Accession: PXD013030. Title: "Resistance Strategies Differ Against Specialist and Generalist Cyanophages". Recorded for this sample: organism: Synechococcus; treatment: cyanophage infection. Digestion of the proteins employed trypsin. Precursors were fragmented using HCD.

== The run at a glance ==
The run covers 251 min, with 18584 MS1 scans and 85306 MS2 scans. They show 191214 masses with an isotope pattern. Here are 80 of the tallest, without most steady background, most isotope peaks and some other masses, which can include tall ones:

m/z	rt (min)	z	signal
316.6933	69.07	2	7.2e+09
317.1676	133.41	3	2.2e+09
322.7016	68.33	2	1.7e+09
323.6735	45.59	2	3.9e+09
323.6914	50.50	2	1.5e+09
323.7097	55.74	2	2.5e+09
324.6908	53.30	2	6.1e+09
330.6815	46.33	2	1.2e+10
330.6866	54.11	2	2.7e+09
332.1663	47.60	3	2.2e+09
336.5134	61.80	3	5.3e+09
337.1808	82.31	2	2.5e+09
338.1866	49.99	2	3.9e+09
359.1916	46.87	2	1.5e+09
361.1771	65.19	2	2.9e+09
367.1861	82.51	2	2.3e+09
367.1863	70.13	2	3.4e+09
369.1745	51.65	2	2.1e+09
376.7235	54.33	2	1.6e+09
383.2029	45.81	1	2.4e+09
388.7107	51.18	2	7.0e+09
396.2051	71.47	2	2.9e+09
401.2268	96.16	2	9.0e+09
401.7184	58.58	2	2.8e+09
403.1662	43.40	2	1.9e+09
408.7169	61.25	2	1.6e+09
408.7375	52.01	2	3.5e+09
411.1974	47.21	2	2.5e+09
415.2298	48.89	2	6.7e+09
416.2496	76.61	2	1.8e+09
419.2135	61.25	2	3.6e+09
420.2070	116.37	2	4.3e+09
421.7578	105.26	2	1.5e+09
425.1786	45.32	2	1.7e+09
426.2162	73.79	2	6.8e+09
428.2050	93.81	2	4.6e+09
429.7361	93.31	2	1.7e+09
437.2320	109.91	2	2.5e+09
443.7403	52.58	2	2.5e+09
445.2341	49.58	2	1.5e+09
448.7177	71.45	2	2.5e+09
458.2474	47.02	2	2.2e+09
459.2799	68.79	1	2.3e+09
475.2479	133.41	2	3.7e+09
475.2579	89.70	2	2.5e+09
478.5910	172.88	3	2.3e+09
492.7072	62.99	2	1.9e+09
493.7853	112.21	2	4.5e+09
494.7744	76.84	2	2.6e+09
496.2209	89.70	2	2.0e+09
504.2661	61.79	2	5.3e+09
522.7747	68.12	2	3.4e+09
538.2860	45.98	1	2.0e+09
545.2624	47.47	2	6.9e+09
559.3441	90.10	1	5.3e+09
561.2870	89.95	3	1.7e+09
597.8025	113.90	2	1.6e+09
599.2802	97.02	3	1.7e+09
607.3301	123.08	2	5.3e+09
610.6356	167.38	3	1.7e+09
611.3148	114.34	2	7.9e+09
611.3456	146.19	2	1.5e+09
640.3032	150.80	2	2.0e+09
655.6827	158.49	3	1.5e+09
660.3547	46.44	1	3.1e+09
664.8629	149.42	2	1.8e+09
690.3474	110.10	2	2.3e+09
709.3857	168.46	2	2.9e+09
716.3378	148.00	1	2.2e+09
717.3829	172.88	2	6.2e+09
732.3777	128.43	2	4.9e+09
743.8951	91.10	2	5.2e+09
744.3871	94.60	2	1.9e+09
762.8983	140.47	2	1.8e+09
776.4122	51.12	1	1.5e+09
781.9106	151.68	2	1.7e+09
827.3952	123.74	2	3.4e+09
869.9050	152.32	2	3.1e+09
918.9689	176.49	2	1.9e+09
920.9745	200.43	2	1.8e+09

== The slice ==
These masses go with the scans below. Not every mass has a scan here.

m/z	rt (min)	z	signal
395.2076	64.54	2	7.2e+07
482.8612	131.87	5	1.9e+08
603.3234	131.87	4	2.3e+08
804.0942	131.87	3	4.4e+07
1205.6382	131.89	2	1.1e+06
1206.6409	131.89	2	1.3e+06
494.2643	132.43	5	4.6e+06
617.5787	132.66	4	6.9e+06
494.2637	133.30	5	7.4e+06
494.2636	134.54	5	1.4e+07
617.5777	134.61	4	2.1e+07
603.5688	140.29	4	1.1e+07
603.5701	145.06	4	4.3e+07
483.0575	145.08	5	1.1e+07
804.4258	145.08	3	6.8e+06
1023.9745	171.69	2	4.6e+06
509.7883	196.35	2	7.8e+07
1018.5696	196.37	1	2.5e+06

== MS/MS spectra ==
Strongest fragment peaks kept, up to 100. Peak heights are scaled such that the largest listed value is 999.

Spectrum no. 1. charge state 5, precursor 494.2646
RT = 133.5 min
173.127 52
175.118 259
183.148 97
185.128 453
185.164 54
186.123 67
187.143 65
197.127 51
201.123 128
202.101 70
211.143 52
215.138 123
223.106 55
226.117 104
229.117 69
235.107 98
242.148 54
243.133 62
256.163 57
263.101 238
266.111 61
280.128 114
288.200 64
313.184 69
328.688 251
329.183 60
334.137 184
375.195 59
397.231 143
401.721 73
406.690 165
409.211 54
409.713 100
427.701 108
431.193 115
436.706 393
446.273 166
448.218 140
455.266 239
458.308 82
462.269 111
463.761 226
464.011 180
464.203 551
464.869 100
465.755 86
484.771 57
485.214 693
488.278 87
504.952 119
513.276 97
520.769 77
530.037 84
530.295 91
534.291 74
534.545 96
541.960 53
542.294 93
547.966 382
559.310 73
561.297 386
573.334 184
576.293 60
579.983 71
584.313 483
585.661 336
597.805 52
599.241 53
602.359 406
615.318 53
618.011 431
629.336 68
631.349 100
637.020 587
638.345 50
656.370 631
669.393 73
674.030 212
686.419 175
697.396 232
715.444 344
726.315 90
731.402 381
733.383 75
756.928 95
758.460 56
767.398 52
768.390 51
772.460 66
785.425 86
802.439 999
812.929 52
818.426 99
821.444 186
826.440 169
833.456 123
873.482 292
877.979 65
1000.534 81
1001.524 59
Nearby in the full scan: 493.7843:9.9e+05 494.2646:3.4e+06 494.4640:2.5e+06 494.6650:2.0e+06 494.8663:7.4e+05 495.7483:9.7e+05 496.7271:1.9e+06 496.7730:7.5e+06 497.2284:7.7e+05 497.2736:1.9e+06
Annotated peaks: 175.118: y1, 602.359: y5, 715.444: y6, 455.266: y7^2+, 629.336: y10^2+, 756.928: y12^2+, 504.952: y12^3+, 821.444: y13^2+, 547.966: y13^3+, 877.979: y14^2+, 585.661: y14^3+, 618.011: y15^3+, 637.020: y16^3+, 263.101: b2, 334.137: b3, 431.193: b4, 812.929: y13-NH3^2+, 599.241: b6-NH3, 235.107: a2, 329.183: ISQ internal
Putative peptide: FDAPQGPIEVRPNHH(cam)ISQIVR 0.65; FDAPQGPIEVRPNH(cam)HISQIVR 0.10
Positional isomers that this scan does not fully resolve.

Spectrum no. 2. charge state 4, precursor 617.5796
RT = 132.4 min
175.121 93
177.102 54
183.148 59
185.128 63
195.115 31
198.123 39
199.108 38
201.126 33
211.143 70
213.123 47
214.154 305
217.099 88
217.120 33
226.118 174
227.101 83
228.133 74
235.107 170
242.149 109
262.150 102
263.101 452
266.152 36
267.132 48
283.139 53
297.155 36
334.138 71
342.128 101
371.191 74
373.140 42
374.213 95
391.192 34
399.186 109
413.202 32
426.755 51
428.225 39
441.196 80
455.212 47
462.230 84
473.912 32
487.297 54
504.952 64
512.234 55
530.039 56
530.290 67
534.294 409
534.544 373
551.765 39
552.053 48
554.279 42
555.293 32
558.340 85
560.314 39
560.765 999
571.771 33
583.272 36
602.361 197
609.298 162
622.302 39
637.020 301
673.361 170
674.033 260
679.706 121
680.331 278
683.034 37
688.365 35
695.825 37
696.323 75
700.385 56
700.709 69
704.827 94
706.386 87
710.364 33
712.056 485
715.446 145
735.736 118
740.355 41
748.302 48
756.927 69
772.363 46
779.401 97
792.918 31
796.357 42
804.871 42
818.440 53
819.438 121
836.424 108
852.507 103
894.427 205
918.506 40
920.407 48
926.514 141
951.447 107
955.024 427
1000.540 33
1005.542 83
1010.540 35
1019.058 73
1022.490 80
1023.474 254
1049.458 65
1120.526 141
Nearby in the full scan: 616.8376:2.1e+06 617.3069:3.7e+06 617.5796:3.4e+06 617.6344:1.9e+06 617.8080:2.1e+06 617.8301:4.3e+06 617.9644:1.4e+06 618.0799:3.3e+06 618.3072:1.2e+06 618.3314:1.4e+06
Annotated peaks: 175.121: y1, 602.361: y5, 715.446: y6, 852.507: y7, 426.755: y7^2+, 756.927: y12^2+, 504.952: y12^3+, 926.514: y15^2+, 955.024: y16^2+, 637.020: y16^3+, 1019.058: y17^2+, 679.706: y17^3+, 712.056: y18^3+, 534.294: y18^4+, 735.736: y19^3+, 552.053: y19^4+, 263.101: b2, 334.138: b3, 1010.540: y17-NH3^2+, 235.107: a2, 283.139: PQG internal, 297.155: APQ internal, 534.544: y18^4+ 13C
Putative peptide: FDAPQGPIEVRPNH(cam)HISQIVR 0.65

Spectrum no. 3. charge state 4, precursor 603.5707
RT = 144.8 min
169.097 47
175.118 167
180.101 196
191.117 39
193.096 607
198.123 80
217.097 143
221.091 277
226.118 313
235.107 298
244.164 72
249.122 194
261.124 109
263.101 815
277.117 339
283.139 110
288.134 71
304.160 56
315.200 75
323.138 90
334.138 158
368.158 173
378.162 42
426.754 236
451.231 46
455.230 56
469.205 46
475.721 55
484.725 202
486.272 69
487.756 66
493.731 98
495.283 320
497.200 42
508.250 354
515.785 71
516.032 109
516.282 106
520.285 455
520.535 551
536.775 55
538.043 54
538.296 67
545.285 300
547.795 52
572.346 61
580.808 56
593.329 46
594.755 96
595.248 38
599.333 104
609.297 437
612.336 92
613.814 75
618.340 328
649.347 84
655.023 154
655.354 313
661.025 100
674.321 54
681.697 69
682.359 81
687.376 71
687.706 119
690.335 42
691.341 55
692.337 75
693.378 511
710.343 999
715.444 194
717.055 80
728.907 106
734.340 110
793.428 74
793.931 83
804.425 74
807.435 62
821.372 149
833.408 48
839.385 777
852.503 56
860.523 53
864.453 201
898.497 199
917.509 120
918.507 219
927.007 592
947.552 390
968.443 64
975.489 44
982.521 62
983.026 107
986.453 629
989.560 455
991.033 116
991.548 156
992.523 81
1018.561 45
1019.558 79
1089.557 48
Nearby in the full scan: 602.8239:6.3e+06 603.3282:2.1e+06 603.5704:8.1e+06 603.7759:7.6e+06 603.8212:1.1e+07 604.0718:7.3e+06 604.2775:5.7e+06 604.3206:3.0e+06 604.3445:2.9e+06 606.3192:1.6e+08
Annotated peaks: 175.118: y1, 715.444: y6, 852.503: y7, 426.754: y7^2+, 989.560: y8, 495.283: y8^2+, 728.907: y12^2+, 486.272: y12^3+, 793.428: y13^2+, 898.497: y15^2+, 599.333: y15^3+, 927.007: y16^2+, 618.340: y16^3+, 991.033: y17^2+, 661.025: y17^3+, 693.378: y18^3+, 520.285: y18^4+, 717.055: y19^3+, 538.043: y19^4+, 263.101: b2, 334.138: b3, 982.521: y17-NH3^2+, 235.107: a2, 804.425: prec^3+, 283.139: PQG internal, 520.535: y18^4+ 13C, 538.296: y19^4+ 13C, 793.931: y13^2+ 13C, 983.026: y17-NH3^2+ 13C
Putative peptide: FDAPQGPIEVRPN(deam)HHISQIVR 0.95

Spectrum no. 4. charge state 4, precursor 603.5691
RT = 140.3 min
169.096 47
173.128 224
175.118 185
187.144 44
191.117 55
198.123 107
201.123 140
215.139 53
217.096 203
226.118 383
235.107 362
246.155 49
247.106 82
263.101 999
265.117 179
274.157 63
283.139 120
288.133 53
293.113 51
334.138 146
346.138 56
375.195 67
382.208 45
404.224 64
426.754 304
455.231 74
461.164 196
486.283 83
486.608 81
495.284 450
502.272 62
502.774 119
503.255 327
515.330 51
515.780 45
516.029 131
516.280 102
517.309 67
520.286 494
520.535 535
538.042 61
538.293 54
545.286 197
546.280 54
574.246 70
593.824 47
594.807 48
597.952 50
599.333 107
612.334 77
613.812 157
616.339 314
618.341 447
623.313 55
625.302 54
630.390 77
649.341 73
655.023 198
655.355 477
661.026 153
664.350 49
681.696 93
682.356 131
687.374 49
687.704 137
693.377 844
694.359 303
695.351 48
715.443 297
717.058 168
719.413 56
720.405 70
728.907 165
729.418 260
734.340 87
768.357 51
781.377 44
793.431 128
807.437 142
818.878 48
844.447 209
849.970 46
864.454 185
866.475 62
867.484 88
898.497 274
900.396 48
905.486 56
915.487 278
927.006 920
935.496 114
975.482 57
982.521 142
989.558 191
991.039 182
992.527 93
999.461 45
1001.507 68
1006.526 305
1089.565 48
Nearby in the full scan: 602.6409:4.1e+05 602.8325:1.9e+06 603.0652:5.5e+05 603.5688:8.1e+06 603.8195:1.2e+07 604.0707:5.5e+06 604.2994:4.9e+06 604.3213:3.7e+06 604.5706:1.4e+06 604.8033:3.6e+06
Same precursor as scan 3, but 4 min earlier. Recurring here: scan 3's y16^2+, y16^3+, y17^2+, y17^3+, y18^3+, y18^4+, y19^3+ and y19^4+.
Annotated peaks: 175.118: y1, 515.330: y4, 715.443: y6, 426.754: y7^2+, 989.558: y8, 495.284: y8^2+, 728.907: y12^2+, 793.431: y13^2+, 849.970: y14^2+, 898.497: y15^2+, 599.333: y15^3+, 927.006: y16^2+, 618.341: y16^3+, 991.039: y17^2+, 661.026: y17^3+, 693.377: y18^3+, 520.286: y18^4+, 717.058: y19^3+, 538.042: y19^4+, 263.101: b2, 334.138: b3, 982.521: y17-NH3^2+, 235.107: a2, 169.096: AP internal, 173.128: IS-CO internal, 198.123: PQ-CO internal, 201.123: IS internal, 226.118: PQ internal, 283.139: PQG internal, 520.535: y18^4+ 13C, 538.293: y19^4+ 13C
Putative peptide: FDAPQGPIEVRPN(deam)HHISQIVR 0.90

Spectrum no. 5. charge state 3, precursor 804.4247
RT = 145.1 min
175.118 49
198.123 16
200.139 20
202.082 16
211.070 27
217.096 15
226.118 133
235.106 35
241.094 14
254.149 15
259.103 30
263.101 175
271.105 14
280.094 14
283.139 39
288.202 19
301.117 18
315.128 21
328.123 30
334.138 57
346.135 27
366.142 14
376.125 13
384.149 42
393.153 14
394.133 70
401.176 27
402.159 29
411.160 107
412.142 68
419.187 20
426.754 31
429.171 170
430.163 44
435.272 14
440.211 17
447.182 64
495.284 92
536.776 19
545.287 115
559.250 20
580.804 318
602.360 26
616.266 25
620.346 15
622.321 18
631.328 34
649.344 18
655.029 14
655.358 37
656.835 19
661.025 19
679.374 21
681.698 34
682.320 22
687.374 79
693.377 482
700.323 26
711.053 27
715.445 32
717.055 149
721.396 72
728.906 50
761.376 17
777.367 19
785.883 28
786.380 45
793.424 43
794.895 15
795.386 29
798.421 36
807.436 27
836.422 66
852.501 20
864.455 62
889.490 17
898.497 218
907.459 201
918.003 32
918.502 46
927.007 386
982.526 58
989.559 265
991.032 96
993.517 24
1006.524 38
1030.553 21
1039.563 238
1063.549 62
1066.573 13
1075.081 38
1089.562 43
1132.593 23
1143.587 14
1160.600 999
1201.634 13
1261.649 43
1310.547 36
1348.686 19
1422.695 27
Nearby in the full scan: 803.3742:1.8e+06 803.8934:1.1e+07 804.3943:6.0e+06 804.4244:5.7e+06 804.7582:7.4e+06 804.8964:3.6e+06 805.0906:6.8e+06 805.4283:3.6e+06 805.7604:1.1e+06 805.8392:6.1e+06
The same neutral mass as scan 3, at another charge and at about the same time. Recurring here: scan 3's y8^2+, y12^2+, y13^2+, y15^2+, y16^2+, y17^2+, y18^3+ and y19^3+.
Annotated peaks: 175.118: y1, 602.360: y5, 715.445: y6, 852.501: y7, 426.754: y7^2+, 989.559: y8, 495.284: y8^2+, 1201.634: y10, 679.374: y11^2+, 728.906: y12^2+, 793.424: y13^2+, 898.497: y15^2+, 927.007: y16^2+, 991.032: y17^2+, 1039.563: y18^2+, 693.377: y18^3+, 1075.081: y19^2+, 717.055: y19^3+, 1132.593: y20^2+, 263.101: b2, 334.138: b3, 559.250: b5, 616.266: b6, 1422.695: b13, 889.490: y15-H2O^2+, 918.003: y16-H2O^2+, 918.502: y16-NH3^2+, 982.526: y17-NH3^2+, 1030.553: y18-H2O^2+, 1066.573: y19-NH3^2+, 235.106: a2, 798.421: prec-H2O^3+, 283.139: PQG internal, 622.321: PQGPIE internal
Putative peptide: FDAPQGPIEVRPN(deam)HHISQIVR 0.98

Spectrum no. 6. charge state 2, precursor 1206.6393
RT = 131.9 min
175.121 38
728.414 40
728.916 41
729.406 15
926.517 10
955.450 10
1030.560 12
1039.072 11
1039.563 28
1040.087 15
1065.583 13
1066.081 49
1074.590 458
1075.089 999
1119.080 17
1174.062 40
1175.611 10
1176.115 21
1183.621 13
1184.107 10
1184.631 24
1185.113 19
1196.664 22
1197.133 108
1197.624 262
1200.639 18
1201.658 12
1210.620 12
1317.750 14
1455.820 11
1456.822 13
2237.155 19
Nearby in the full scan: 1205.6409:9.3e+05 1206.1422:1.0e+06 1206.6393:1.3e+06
Annotated peaks: 175.121: y1, 1455.820: y12, 728.414: y12^2+, 926.517: y16^2+, 1039.072: y18^2+, 1074.590: y19^2+, 955.450: b9, 1210.620: b11, 1183.621: y10-NH3, 1030.560: y18-NH3^2+, 1065.583: y19-H2O^2+, 1066.081: y19-NH3^2+, 1197.133: prec-NH3^2+, 728.916: y12^2+ 13C, 1075.089: y19^2+ 13C, 1184.631: y10-NH3 13C, 1456.822: y12 13C
Putative peptide: FDAPQGPIEVRPNHHISQIVR with an M+2 precursor 0.90

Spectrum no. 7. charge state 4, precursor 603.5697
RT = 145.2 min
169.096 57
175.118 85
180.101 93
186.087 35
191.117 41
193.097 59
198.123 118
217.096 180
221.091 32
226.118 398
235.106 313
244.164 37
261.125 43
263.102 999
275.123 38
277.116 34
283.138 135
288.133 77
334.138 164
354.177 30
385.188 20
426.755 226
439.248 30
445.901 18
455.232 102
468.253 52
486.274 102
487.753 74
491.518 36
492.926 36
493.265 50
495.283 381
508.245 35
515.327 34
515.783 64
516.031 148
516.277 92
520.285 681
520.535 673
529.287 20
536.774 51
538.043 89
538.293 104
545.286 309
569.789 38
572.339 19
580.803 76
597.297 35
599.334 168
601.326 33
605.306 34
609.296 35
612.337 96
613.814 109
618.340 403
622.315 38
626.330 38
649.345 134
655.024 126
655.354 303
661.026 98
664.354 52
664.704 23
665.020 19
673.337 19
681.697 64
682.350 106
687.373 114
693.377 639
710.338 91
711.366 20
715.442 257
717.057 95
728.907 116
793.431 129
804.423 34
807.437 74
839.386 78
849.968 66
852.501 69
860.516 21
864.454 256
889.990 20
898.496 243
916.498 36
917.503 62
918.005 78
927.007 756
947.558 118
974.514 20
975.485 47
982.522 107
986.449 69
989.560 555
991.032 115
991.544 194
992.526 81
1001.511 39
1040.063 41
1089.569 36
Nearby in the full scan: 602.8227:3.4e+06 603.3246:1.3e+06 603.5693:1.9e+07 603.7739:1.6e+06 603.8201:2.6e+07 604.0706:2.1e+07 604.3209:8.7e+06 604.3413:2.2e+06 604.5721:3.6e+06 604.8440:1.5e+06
The same precursor as scan 4, but 5 min later. Shared peaks include that scan's y16^2+, y16^3+, y17^2+, y17^3+, y18^3+, y18^4+, y19^3+ and y19^4+.
Annotated peaks: 175.118: y1, 515.327: y4, 715.442: y6, 852.501: y7, 426.755: y7^2+, 989.560: y8, 495.283: y8^2+, 601.326: y10^2+, 728.907: y12^2+, 486.274: y12^3+, 793.431: y13^2+, 529.287: y13^3+, 849.968: y14^2+, 898.496: y15^2+, 599.334: y15^3+, 927.007: y16^2+, 618.340: y16^3+, 991.032: y17^2+, 661.026: y17^3+, 693.377: y18^3+, 520.285: y18^4+, 717.057: y19^3+, 538.043: y19^4+, 263.102: b2, 334.138: b3, 889.990: y15-NH3^2+, 918.005: y16-H2O^2+, 982.522: y17-NH3^2+, 597.297: b11-NH3^2+, 235.106: a2, 804.423: prec^3+, 169.096: AP internal, 186.087: QG internal, 198.123: PQ-CO internal, 226.118: PQ internal, 275.123: HH internal, 283.138: PQG internal, 354.177: APQG internal, 468.253: VRPN(deam) internal, 622.315: PQGPIE internal, 520.535: y18^4+ 13C, 538.293: y19^4+ 13C
Putative peptide: FDAPQGPIEVRPN(deam)HHISQIVR 0.98

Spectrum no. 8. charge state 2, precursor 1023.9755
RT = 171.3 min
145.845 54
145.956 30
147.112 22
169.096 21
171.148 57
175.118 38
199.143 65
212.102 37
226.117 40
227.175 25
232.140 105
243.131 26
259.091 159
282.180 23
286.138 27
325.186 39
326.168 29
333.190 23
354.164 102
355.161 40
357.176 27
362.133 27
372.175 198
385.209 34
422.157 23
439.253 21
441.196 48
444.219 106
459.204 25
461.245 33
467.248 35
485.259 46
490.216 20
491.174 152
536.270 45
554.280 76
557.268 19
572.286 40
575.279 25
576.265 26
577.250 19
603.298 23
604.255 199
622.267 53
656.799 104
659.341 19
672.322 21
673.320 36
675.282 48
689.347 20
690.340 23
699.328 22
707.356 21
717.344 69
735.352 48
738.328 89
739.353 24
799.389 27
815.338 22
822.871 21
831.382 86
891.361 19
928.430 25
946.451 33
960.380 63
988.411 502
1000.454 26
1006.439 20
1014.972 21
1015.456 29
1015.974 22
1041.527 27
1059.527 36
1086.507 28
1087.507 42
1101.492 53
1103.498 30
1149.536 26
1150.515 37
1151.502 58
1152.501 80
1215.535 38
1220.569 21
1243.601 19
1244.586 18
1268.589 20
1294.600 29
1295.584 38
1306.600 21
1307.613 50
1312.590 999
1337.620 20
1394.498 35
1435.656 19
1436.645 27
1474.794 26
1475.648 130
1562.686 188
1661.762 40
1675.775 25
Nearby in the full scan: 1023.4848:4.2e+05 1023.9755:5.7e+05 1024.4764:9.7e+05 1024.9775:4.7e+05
Annotated peaks: 175.118: y1, 232.140: y2, 444.219: y4, 604.255: y5, 675.282: y6, 891.361: y8, 988.411: y9, 1101.492: y10, 1215.535: y11, 1312.590: y12, 656.799: y12^2+, 1475.648: y13, 738.328: y13^2+, 1562.686: y14, 1675.775: y15, 259.091: b2, 372.175: b3, 485.259: b4, 572.286: b5, 735.352: b6, 946.451: b8, 1059.527: b9, 1243.601: b11, 354.164: b3-H2O, 467.248: b4-H2O, 554.280: b5-H2O, 717.344: b6-H2O, 928.430: b8-H2O, 1041.527: b9-H2O, 707.356: a6, 1014.972: prec-H2O^2+, 1015.456: prec-NH3^2+, 212.102: PN internal, 227.175: LL internal, 243.131: EL internal, 325.186: PNL internal
Putative peptide: EELLSYPNLPSEAC(cam)PDGR 0.99

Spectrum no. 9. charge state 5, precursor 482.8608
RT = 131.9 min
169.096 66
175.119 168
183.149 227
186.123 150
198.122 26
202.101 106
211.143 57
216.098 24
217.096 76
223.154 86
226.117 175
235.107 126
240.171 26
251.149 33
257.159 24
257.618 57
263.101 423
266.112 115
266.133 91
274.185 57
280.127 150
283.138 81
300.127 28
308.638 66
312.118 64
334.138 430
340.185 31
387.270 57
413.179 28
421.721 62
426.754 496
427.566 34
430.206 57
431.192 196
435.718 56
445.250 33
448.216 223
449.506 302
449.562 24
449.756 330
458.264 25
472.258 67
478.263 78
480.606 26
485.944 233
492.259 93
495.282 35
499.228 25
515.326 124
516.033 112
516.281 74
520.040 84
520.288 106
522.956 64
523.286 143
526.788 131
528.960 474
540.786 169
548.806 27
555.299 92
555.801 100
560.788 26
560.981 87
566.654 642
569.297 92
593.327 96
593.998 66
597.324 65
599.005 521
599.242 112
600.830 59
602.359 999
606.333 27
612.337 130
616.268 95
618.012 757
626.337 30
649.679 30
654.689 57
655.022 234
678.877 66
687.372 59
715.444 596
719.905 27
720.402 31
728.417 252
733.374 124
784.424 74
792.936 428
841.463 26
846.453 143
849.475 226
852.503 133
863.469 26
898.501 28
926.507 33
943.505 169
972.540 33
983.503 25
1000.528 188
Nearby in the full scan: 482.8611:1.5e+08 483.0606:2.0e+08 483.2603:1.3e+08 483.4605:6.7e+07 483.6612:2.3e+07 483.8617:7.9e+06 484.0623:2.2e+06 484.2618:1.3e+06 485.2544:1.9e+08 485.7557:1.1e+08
Compared with scan 4, this peptide measures about 0.98 Da lighter. Shared peaks include scan 4's b2, b3, y1, y4, y6, y7^2+ and y8^2+. Shifted by that mass, divided by the ion's charge: that scan's y12^2+ to 728.417, y13^2+ to 792.936, y14^2+ to 849.475, y15^3+ to 599.005, y16^2+ to 926.507.
Annotated peaks: 175.119: y1, 274.185: y2, 387.270: y3, 515.326: y4, 602.359: y5, 715.444: y6, 852.503: y7, 426.754: y7^2+, 495.282: y8^2+, 600.830: y10^2+, 678.877: y11^2+, 728.417: y12^2+, 485.944: y12^3+, 792.936: y13^2+, 528.960: y13^3+, 849.475: y14^2+, 566.654: y14^3+, 599.005: y15^3+, 926.507: y16^2+, 618.012: y16^3+, 263.101: b2, 334.138: b3, 431.192: b4, 616.268: b6, 257.159: y2-NH3, 972.540: y8-NH3, 719.905: y12-NH3^2+, 784.424: y13-NH3^2+, 413.179: b4-H2O, 599.242: b6-NH3, 235.107: a2, 169.096: AP internal, 183.149: PI-CO internal, 198.122: PQ-CO internal, 211.143: PI internal, 216.098: SQ internal, 223.154: HI-CO internal, 226.117: PQ internal, 251.149: HI internal, 283.138: PQG internal, 340.185: PIE internal, 720.402: y12-NH3^2+ 13C
Putative peptide: FDAPQGPIEVRPNHHISQIVR 0.99

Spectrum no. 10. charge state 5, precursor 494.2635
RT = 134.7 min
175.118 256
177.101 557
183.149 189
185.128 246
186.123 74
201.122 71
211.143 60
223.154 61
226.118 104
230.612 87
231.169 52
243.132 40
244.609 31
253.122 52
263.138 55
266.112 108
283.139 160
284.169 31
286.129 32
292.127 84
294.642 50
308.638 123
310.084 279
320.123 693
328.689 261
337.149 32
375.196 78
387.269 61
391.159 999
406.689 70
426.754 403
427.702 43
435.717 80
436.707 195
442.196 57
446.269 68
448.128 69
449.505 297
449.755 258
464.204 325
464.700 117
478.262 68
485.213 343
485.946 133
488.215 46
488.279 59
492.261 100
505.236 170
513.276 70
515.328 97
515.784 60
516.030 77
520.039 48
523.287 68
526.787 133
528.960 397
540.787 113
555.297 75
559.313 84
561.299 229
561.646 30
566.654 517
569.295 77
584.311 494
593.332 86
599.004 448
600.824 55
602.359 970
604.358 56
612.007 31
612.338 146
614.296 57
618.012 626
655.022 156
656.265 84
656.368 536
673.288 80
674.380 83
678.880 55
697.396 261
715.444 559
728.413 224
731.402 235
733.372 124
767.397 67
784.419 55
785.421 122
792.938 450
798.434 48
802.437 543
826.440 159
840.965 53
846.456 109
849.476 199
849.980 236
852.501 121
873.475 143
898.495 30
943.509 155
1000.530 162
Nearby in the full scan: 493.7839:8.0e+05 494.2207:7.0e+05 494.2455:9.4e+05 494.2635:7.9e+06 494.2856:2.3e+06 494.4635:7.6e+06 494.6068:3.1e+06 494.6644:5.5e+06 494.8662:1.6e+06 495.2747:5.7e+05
Compared with scan 9, this peptide measures about 57.01 Da heavier. Recurring here: scan 9's y12^2+, y12^3+, y13^2+, y13^3+, y14^2+, y14^3+, y15^3+ and y16^3+. Moved by the same mass: scan 9's b2 to 320.123, b3 to 391.159, b4 to 488.215, b6 to 673.288.
Annotated peaks: 175.118: y1, 387.269: y3, 515.328: y4, 602.359: y5, 715.444: y6, 852.501: y7, 426.754: y7^2+, 678.880: y11^2+, 728.413: y12^2+, 485.946: y12^3+, 792.938: y13^2+, 528.960: y13^3+, 849.476: y14^2+, 566.654: y14^3+, 599.004: y15^3+, 618.012: y16^3+, 320.123: b2, 391.159: b3, 488.215: b4, 673.288: b6, 784.419: y13-NH3^2+, 840.965: y14-NH3^2+, 656.265: b6-NH3, 177.101: a1, 292.127: a2, 183.149: PI-CO internal, 201.122: IS internal, 211.143: PI internal, 226.118: PQ internal, 243.132: IE internal, 283.139: PQG internal, 849.980: y14^2+ 13C
Putative peptide: (cam)-FDAPQGPIEVRPNHHISQIVR 0.55; FD(cam)APQGPIEVRPNHHISQIVR 0.15
Positional isomers that this scan does not fully resolve.

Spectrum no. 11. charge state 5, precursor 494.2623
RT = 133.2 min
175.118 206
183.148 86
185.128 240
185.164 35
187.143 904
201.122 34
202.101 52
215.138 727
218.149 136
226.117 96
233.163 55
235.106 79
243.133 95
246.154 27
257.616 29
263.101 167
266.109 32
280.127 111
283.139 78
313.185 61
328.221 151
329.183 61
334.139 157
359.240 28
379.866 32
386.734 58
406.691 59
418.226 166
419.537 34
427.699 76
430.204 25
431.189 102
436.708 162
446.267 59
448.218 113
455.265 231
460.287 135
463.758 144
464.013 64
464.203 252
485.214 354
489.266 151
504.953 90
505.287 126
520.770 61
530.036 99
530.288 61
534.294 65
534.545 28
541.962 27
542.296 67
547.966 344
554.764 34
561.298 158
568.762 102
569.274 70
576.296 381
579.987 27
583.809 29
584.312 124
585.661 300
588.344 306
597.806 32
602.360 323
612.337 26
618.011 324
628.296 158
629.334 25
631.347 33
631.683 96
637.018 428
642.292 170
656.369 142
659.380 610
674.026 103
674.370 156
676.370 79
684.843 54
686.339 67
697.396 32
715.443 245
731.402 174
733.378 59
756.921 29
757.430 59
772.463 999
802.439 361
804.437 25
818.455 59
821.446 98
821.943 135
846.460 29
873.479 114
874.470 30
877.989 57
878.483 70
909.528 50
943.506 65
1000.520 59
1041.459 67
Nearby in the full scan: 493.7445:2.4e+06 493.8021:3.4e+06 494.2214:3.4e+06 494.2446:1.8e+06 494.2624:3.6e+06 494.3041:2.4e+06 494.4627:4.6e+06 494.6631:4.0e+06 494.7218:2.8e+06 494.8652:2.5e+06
Against scan 9, this peptide measures about 57.01 Da heavier. Shared peaks include that scan's b2, b3, b4, y1, y5 and y6. Shifted by that mass, divided by the ion's charge: that scan's y7 to 909.528, y7^2+ to 455.265, y12^2+ to 756.921, y12^3+ to 504.953, y13^2+ to 821.446.
Annotated peaks: 175.118: y1, 602.360: y5, 715.443: y6, 909.528: y7, 455.265: y7^2+, 756.921: y12^2+, 504.953: y12^3+, 821.446: y13^2+, 547.966: y13^3+, 877.989: y14^2+, 585.661: y14^3+, 618.011: y15^3+, 637.018: y16^3+, 263.101: b2, 334.139: b3, 431.189: b4, 235.106: a2, 283.139: PQG internal, 329.183: ISQ internal, 505.287: y12^3+ 13C, 821.943: y13^2+ 13C, 878.483: y14^2+ 13C
Putative peptide: FDAPQGPIEVRPNHH(cam)ISQIVR 0.55

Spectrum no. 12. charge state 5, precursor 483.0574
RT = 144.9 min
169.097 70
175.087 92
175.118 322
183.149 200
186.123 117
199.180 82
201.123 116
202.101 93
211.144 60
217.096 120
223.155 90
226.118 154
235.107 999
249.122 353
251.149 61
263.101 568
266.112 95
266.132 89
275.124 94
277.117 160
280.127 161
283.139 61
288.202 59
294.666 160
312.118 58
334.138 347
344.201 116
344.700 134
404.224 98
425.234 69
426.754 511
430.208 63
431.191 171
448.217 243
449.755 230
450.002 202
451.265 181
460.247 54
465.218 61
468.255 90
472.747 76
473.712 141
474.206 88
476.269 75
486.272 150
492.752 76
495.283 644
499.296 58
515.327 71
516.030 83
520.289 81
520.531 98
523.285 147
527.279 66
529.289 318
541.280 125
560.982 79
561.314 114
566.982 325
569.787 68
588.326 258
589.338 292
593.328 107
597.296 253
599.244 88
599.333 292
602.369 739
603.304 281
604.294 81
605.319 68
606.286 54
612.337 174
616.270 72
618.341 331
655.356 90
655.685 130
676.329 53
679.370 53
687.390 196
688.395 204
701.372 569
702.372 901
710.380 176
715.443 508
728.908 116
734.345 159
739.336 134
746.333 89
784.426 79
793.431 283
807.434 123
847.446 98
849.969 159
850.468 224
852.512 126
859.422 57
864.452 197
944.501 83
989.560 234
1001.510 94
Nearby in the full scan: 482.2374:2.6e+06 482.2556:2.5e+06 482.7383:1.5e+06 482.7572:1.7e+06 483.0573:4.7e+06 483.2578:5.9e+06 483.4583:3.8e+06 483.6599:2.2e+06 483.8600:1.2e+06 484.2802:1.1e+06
The same neutral mass as scan 7, in a different charge state and at about the same time. The peaks in common include that scan's y8^2+, y12^2+, y12^3+, y13^2+, y13^3+, y14^2+, y15^3+ and y16^3+.
Annotated peaks: 175.118: y1, 515.327: y4, 715.443: y6, 426.754: y7^2+, 989.560: y8, 495.283: y8^2+, 679.370: y11^2+, 728.908: y12^2+, 486.272: y12^3+, 793.431: y13^2+, 529.289: y13^3+, 849.969: y14^2+, 566.982: y14^3+, 599.333: y15^3+, 618.341: y16^3+, 263.101: b2, 334.138: b3, 431.191: b4, 616.270: b6, 784.426: y13-H2O^2+, 599.244: b6-NH3, 597.296: b11-NH3^2+, 235.107: a2, 169.097: AP internal, 183.149: PI-CO internal, 201.123: IS internal, 211.144: PI internal, 223.155: HI-CO internal, 226.118: PQ internal, 251.149: HI internal, 275.124: HH internal, 283.139: PQG internal, 468.255: VRPN(deam) internal, 850.468: y14^2+ 13C
Putative peptide: FDAPQGPIEVRPN(deam)HHISQIVR 0.95

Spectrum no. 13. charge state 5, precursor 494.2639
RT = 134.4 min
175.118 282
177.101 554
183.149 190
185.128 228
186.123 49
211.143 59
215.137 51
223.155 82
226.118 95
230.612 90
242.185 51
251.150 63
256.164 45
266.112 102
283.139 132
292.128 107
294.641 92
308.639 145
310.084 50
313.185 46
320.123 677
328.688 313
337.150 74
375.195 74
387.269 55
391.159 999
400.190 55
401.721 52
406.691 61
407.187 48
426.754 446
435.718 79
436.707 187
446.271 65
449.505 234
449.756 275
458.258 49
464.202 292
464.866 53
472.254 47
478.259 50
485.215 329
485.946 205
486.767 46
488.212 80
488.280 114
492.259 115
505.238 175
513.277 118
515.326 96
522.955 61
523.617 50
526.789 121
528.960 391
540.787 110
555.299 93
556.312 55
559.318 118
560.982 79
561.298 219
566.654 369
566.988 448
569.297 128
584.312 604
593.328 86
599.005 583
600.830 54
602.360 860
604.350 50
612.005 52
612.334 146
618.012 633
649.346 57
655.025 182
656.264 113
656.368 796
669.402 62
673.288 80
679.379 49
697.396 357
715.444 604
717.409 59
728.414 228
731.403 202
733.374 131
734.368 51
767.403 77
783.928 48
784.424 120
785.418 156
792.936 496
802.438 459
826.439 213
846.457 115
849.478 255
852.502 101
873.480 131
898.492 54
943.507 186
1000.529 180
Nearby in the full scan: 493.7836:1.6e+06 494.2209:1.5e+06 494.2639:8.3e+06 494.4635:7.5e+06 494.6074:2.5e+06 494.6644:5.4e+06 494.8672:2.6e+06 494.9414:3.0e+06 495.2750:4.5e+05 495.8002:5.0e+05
Relative to scan 9, this peptide measures about 57.02 Da heavier. Shared peaks include that scan's y12^2+, y12^3+, y13^2+, y13^3+, y14^2+, y14^3+, y15^3+ and y16^3+. Shifted by that mass: that scan's b2 to 320.123, b3 to 391.159, b4 to 488.212, b6 to 673.288.
Annotated peaks: 175.118: y1, 387.269: y3, 515.326: y4, 602.360: y5, 715.444: y6, 852.502: y7, 426.754: y7^2+, 600.830: y10^2+, 728.414: y12^2+, 485.946: y12^3+, 792.936: y13^2+, 528.960: y13^3+, 849.478: y14^2+, 566.654: y14^3+, 599.005: y15^3+, 618.012: y16^3+, 320.123: b2, 391.159: b3, 488.212: b4, 673.288: b6, 486.767: y8-NH3^2+, 783.928: y13-H2O^2+, 784.424: y13-NH3^2+, 656.264: b6-NH3, 177.101: a1, 292.128: a2, 183.149: PI-CO internal, 211.143: PI internal, 223.155: HI-CO internal, 226.118: PQ internal, 251.150: HI internal, 283.139: PQG internal, 566.988: y14^3+ 13C
Putative peptide: (cam)-FDAPQGPIEVRPNHHISQIVR 0.60; FD(cam)APQGPIEVRPNHHISQIVR 0.15
Positional isomers that this scan does not fully resolve.

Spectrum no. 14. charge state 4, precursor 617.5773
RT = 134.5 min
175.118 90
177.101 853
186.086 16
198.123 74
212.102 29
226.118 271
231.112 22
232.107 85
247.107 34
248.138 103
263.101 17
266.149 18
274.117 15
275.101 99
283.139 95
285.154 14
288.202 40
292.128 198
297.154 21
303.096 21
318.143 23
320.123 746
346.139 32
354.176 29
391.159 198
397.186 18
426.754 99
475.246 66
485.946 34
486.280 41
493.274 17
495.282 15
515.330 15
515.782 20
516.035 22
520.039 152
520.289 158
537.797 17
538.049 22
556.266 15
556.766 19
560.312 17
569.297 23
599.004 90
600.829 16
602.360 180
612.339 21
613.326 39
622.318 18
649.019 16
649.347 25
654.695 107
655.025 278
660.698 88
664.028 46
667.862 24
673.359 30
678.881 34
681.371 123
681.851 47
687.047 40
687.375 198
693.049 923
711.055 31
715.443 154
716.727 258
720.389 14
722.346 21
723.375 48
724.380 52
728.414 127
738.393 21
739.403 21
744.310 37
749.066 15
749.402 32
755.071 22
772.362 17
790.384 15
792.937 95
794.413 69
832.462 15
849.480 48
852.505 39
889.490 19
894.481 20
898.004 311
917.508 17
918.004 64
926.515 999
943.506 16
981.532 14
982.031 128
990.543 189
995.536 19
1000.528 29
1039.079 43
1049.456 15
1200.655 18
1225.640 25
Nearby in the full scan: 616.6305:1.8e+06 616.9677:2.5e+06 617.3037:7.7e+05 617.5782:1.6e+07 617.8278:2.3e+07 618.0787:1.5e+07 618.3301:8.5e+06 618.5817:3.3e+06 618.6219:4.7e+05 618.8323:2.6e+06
Compared with scan 9, this peptide measures about 57.01 Da heavier. The peaks in common include that scan's y10^2+, y11^2+, y12^2+, y12^3+, y13^2+, y14^2+, y15^3+ and y16^2+. Moved by the same mass: that scan's b2 to 320.123, b3 to 391.159.
Annotated peaks: 175.118: y1, 515.330: y4, 602.360: y5, 715.443: y6, 852.505: y7, 426.754: y7^2+, 495.282: y8^2+, 1200.655: y10, 600.829: y10^2+, 678.881: y11^2+, 728.414: y12^2+, 485.946: y12^3+, 792.937: y13^2+, 849.480: y14^2+, 898.004: y15^2+, 599.004: y15^3+, 926.515: y16^2+, 990.543: y17^2+, 660.698: y17^3+, 1039.079: y18^2+, 693.049: y18^3+, 520.039: y18^4+, 716.727: y19^3+, 537.797: y19^4+, 755.071: y20^3+, 320.123: b2, 391.159: b3, 486.280: y8-H2O^2+, 889.490: y15-NH3^2+, 917.508: y16-H2O^2+, 918.004: y16-NH3^2+, 981.532: y17-H2O^2+, 982.031: y17-NH3^2+, 177.101: a1, 292.128: a2, 613.326: prec-NH3^4+, 186.086: QG internal, 198.123: PQ-CO internal, 212.102: PN internal, 226.118: PQ internal, 283.139: PQG internal, 297.154: APQ internal, 354.176: APQG internal, 493.274: PQGPI internal, 622.318: PQGPIE internal, 520.289: y18^4+ 13C, 538.049: y19^4+ 13C
Putative peptide: (cam)-FDAPQGPIEVRPNHHISQIVR 0.60; FD(cam)APQGPIEVRPNHHISQIVR 0.25
Positional isomers that this scan does not fully resolve.

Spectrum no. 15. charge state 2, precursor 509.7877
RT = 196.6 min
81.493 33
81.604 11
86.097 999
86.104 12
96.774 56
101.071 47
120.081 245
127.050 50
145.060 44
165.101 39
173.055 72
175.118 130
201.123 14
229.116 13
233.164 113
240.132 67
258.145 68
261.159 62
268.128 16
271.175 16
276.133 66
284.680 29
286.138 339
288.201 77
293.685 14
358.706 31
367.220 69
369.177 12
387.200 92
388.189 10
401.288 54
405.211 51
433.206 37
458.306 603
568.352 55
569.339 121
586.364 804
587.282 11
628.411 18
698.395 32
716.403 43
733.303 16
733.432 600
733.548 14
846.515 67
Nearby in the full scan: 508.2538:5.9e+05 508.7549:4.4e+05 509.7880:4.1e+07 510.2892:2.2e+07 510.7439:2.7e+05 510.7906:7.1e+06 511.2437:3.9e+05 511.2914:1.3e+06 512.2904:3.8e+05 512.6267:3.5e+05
Annotated peaks: 175.118: y1, 288.201: y2, 401.288: y3, 458.306: y4, 586.364: y5, 293.685: y5^2+, 733.432: y6, 367.220: y6^2+, 846.515: y7, 173.055: b2, 286.138: b3, 433.206: b4, 271.175: y2-NH3, 569.339: y5-NH3, 716.403: y6-NH3, 358.706: y6-NH3^2+, 268.128: b3-H2O, 145.060: a2, 258.145: a3, 405.211: a4, 201.123: DL-CO internal, 229.116: DL internal, 233.164: LF-CO internal, 261.159: LF internal, 276.133: FQ internal, 86.097: immonium L/I, 101.071: immonium Q, 120.081: immonium F
Putative peptide: GDLFQGLLR 0.99

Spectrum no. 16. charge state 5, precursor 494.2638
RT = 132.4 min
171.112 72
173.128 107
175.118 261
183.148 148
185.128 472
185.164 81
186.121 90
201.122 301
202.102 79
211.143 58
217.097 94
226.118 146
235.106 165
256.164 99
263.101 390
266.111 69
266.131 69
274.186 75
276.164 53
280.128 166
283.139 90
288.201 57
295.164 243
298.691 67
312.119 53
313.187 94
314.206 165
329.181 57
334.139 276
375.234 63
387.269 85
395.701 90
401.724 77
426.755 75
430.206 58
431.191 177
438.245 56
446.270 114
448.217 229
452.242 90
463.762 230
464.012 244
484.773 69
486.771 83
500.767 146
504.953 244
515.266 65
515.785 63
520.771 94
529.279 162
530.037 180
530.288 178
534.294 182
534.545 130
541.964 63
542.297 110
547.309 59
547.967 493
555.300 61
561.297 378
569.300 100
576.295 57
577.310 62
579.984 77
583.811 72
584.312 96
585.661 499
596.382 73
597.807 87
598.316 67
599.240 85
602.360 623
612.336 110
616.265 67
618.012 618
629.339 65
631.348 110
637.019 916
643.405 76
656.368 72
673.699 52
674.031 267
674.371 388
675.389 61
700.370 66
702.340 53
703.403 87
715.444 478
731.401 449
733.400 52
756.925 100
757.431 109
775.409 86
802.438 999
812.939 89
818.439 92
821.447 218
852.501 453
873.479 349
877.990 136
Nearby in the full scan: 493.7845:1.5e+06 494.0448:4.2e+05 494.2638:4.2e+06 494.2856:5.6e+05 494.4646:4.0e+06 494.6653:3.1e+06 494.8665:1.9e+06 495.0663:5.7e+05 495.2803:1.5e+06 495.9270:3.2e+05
Relative to scan 9, this peptide measures about 57.02 Da heavier. Shared peaks include scan 9's b6, y1, y2, y3, y5, y6, y7 and y7^2+. Moved by the same mass, divided by the ion's charge: scan 9's y10^2+ to 629.339, y12^2+ to 756.925, y12^3+ to 504.953, y13^2+ to 821.447, y13^3+ to 547.967.
Annotated peaks: 175.118: y1, 274.186: y2, 387.269: y3, 602.360: y5, 715.444: y6, 852.501: y7, 426.755: y7^2+, 629.339: y10^2+, 756.925: y12^2+, 504.953: y12^3+, 821.447: y13^2+, 547.967: y13^3+, 877.990: y14^2+, 585.661: y14^3+, 618.012: y15^3+, 637.019: y16^3+, 263.101: b2, 334.139: b3, 431.191: b4, 616.265: b6, 812.939: y13-NH3^2+, 599.240: b6-NH3, 235.106: a2, 283.139: PQG internal, 329.181: ISQ internal, 757.431: y12^2+ 13C
Putative peptide: FDAPQGPIEVRPNH(cam)HISQIVR 0.70

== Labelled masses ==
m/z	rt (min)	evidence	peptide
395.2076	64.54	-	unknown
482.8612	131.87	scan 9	FDAPQGPIEVRPNHHISQIVR
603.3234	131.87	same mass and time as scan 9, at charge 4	FDAPQGPIEVRPNHHISQIVR
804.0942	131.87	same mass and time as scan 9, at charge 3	FDAPQGPIEVRPNHHISQIVR
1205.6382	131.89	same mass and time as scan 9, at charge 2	FDAPQGPIEVRPNHHISQIVR
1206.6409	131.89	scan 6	FDAPQGPIEVRPNHHISQIVR with an M+2 precursor
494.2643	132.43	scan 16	FDAPQGPIEVRPNH(cam)HISQIVR (uncertain)
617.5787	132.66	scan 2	FDAPQGPIEVRPNH(cam)HISQIVR (uncertain)
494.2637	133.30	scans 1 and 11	FDAPQGPIEVRPNHH(cam)ISQIVR (uncertain)
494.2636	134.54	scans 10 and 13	(cam)-FDAPQGPIEVRPNHHISQIVR (uncertain)
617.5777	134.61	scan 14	(cam)-FDAPQGPIEVRPNHHISQIVR (site uncertain)
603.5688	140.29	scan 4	FDAPQGPIEVRPN(deam)HHISQIVR
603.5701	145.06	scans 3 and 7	FDAPQGPIEVRPN(deam)HHISQIVR
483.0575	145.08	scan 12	FDAPQGPIEVRPN(deam)HHISQIVR
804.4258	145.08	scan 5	FDAPQGPIEVRPN(deam)HHISQIVR
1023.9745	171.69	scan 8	EELLSYPNLPSEAC(cam)PDGR
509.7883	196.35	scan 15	GDLFQGLLR
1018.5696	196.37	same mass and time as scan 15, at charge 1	GDLFQGLLR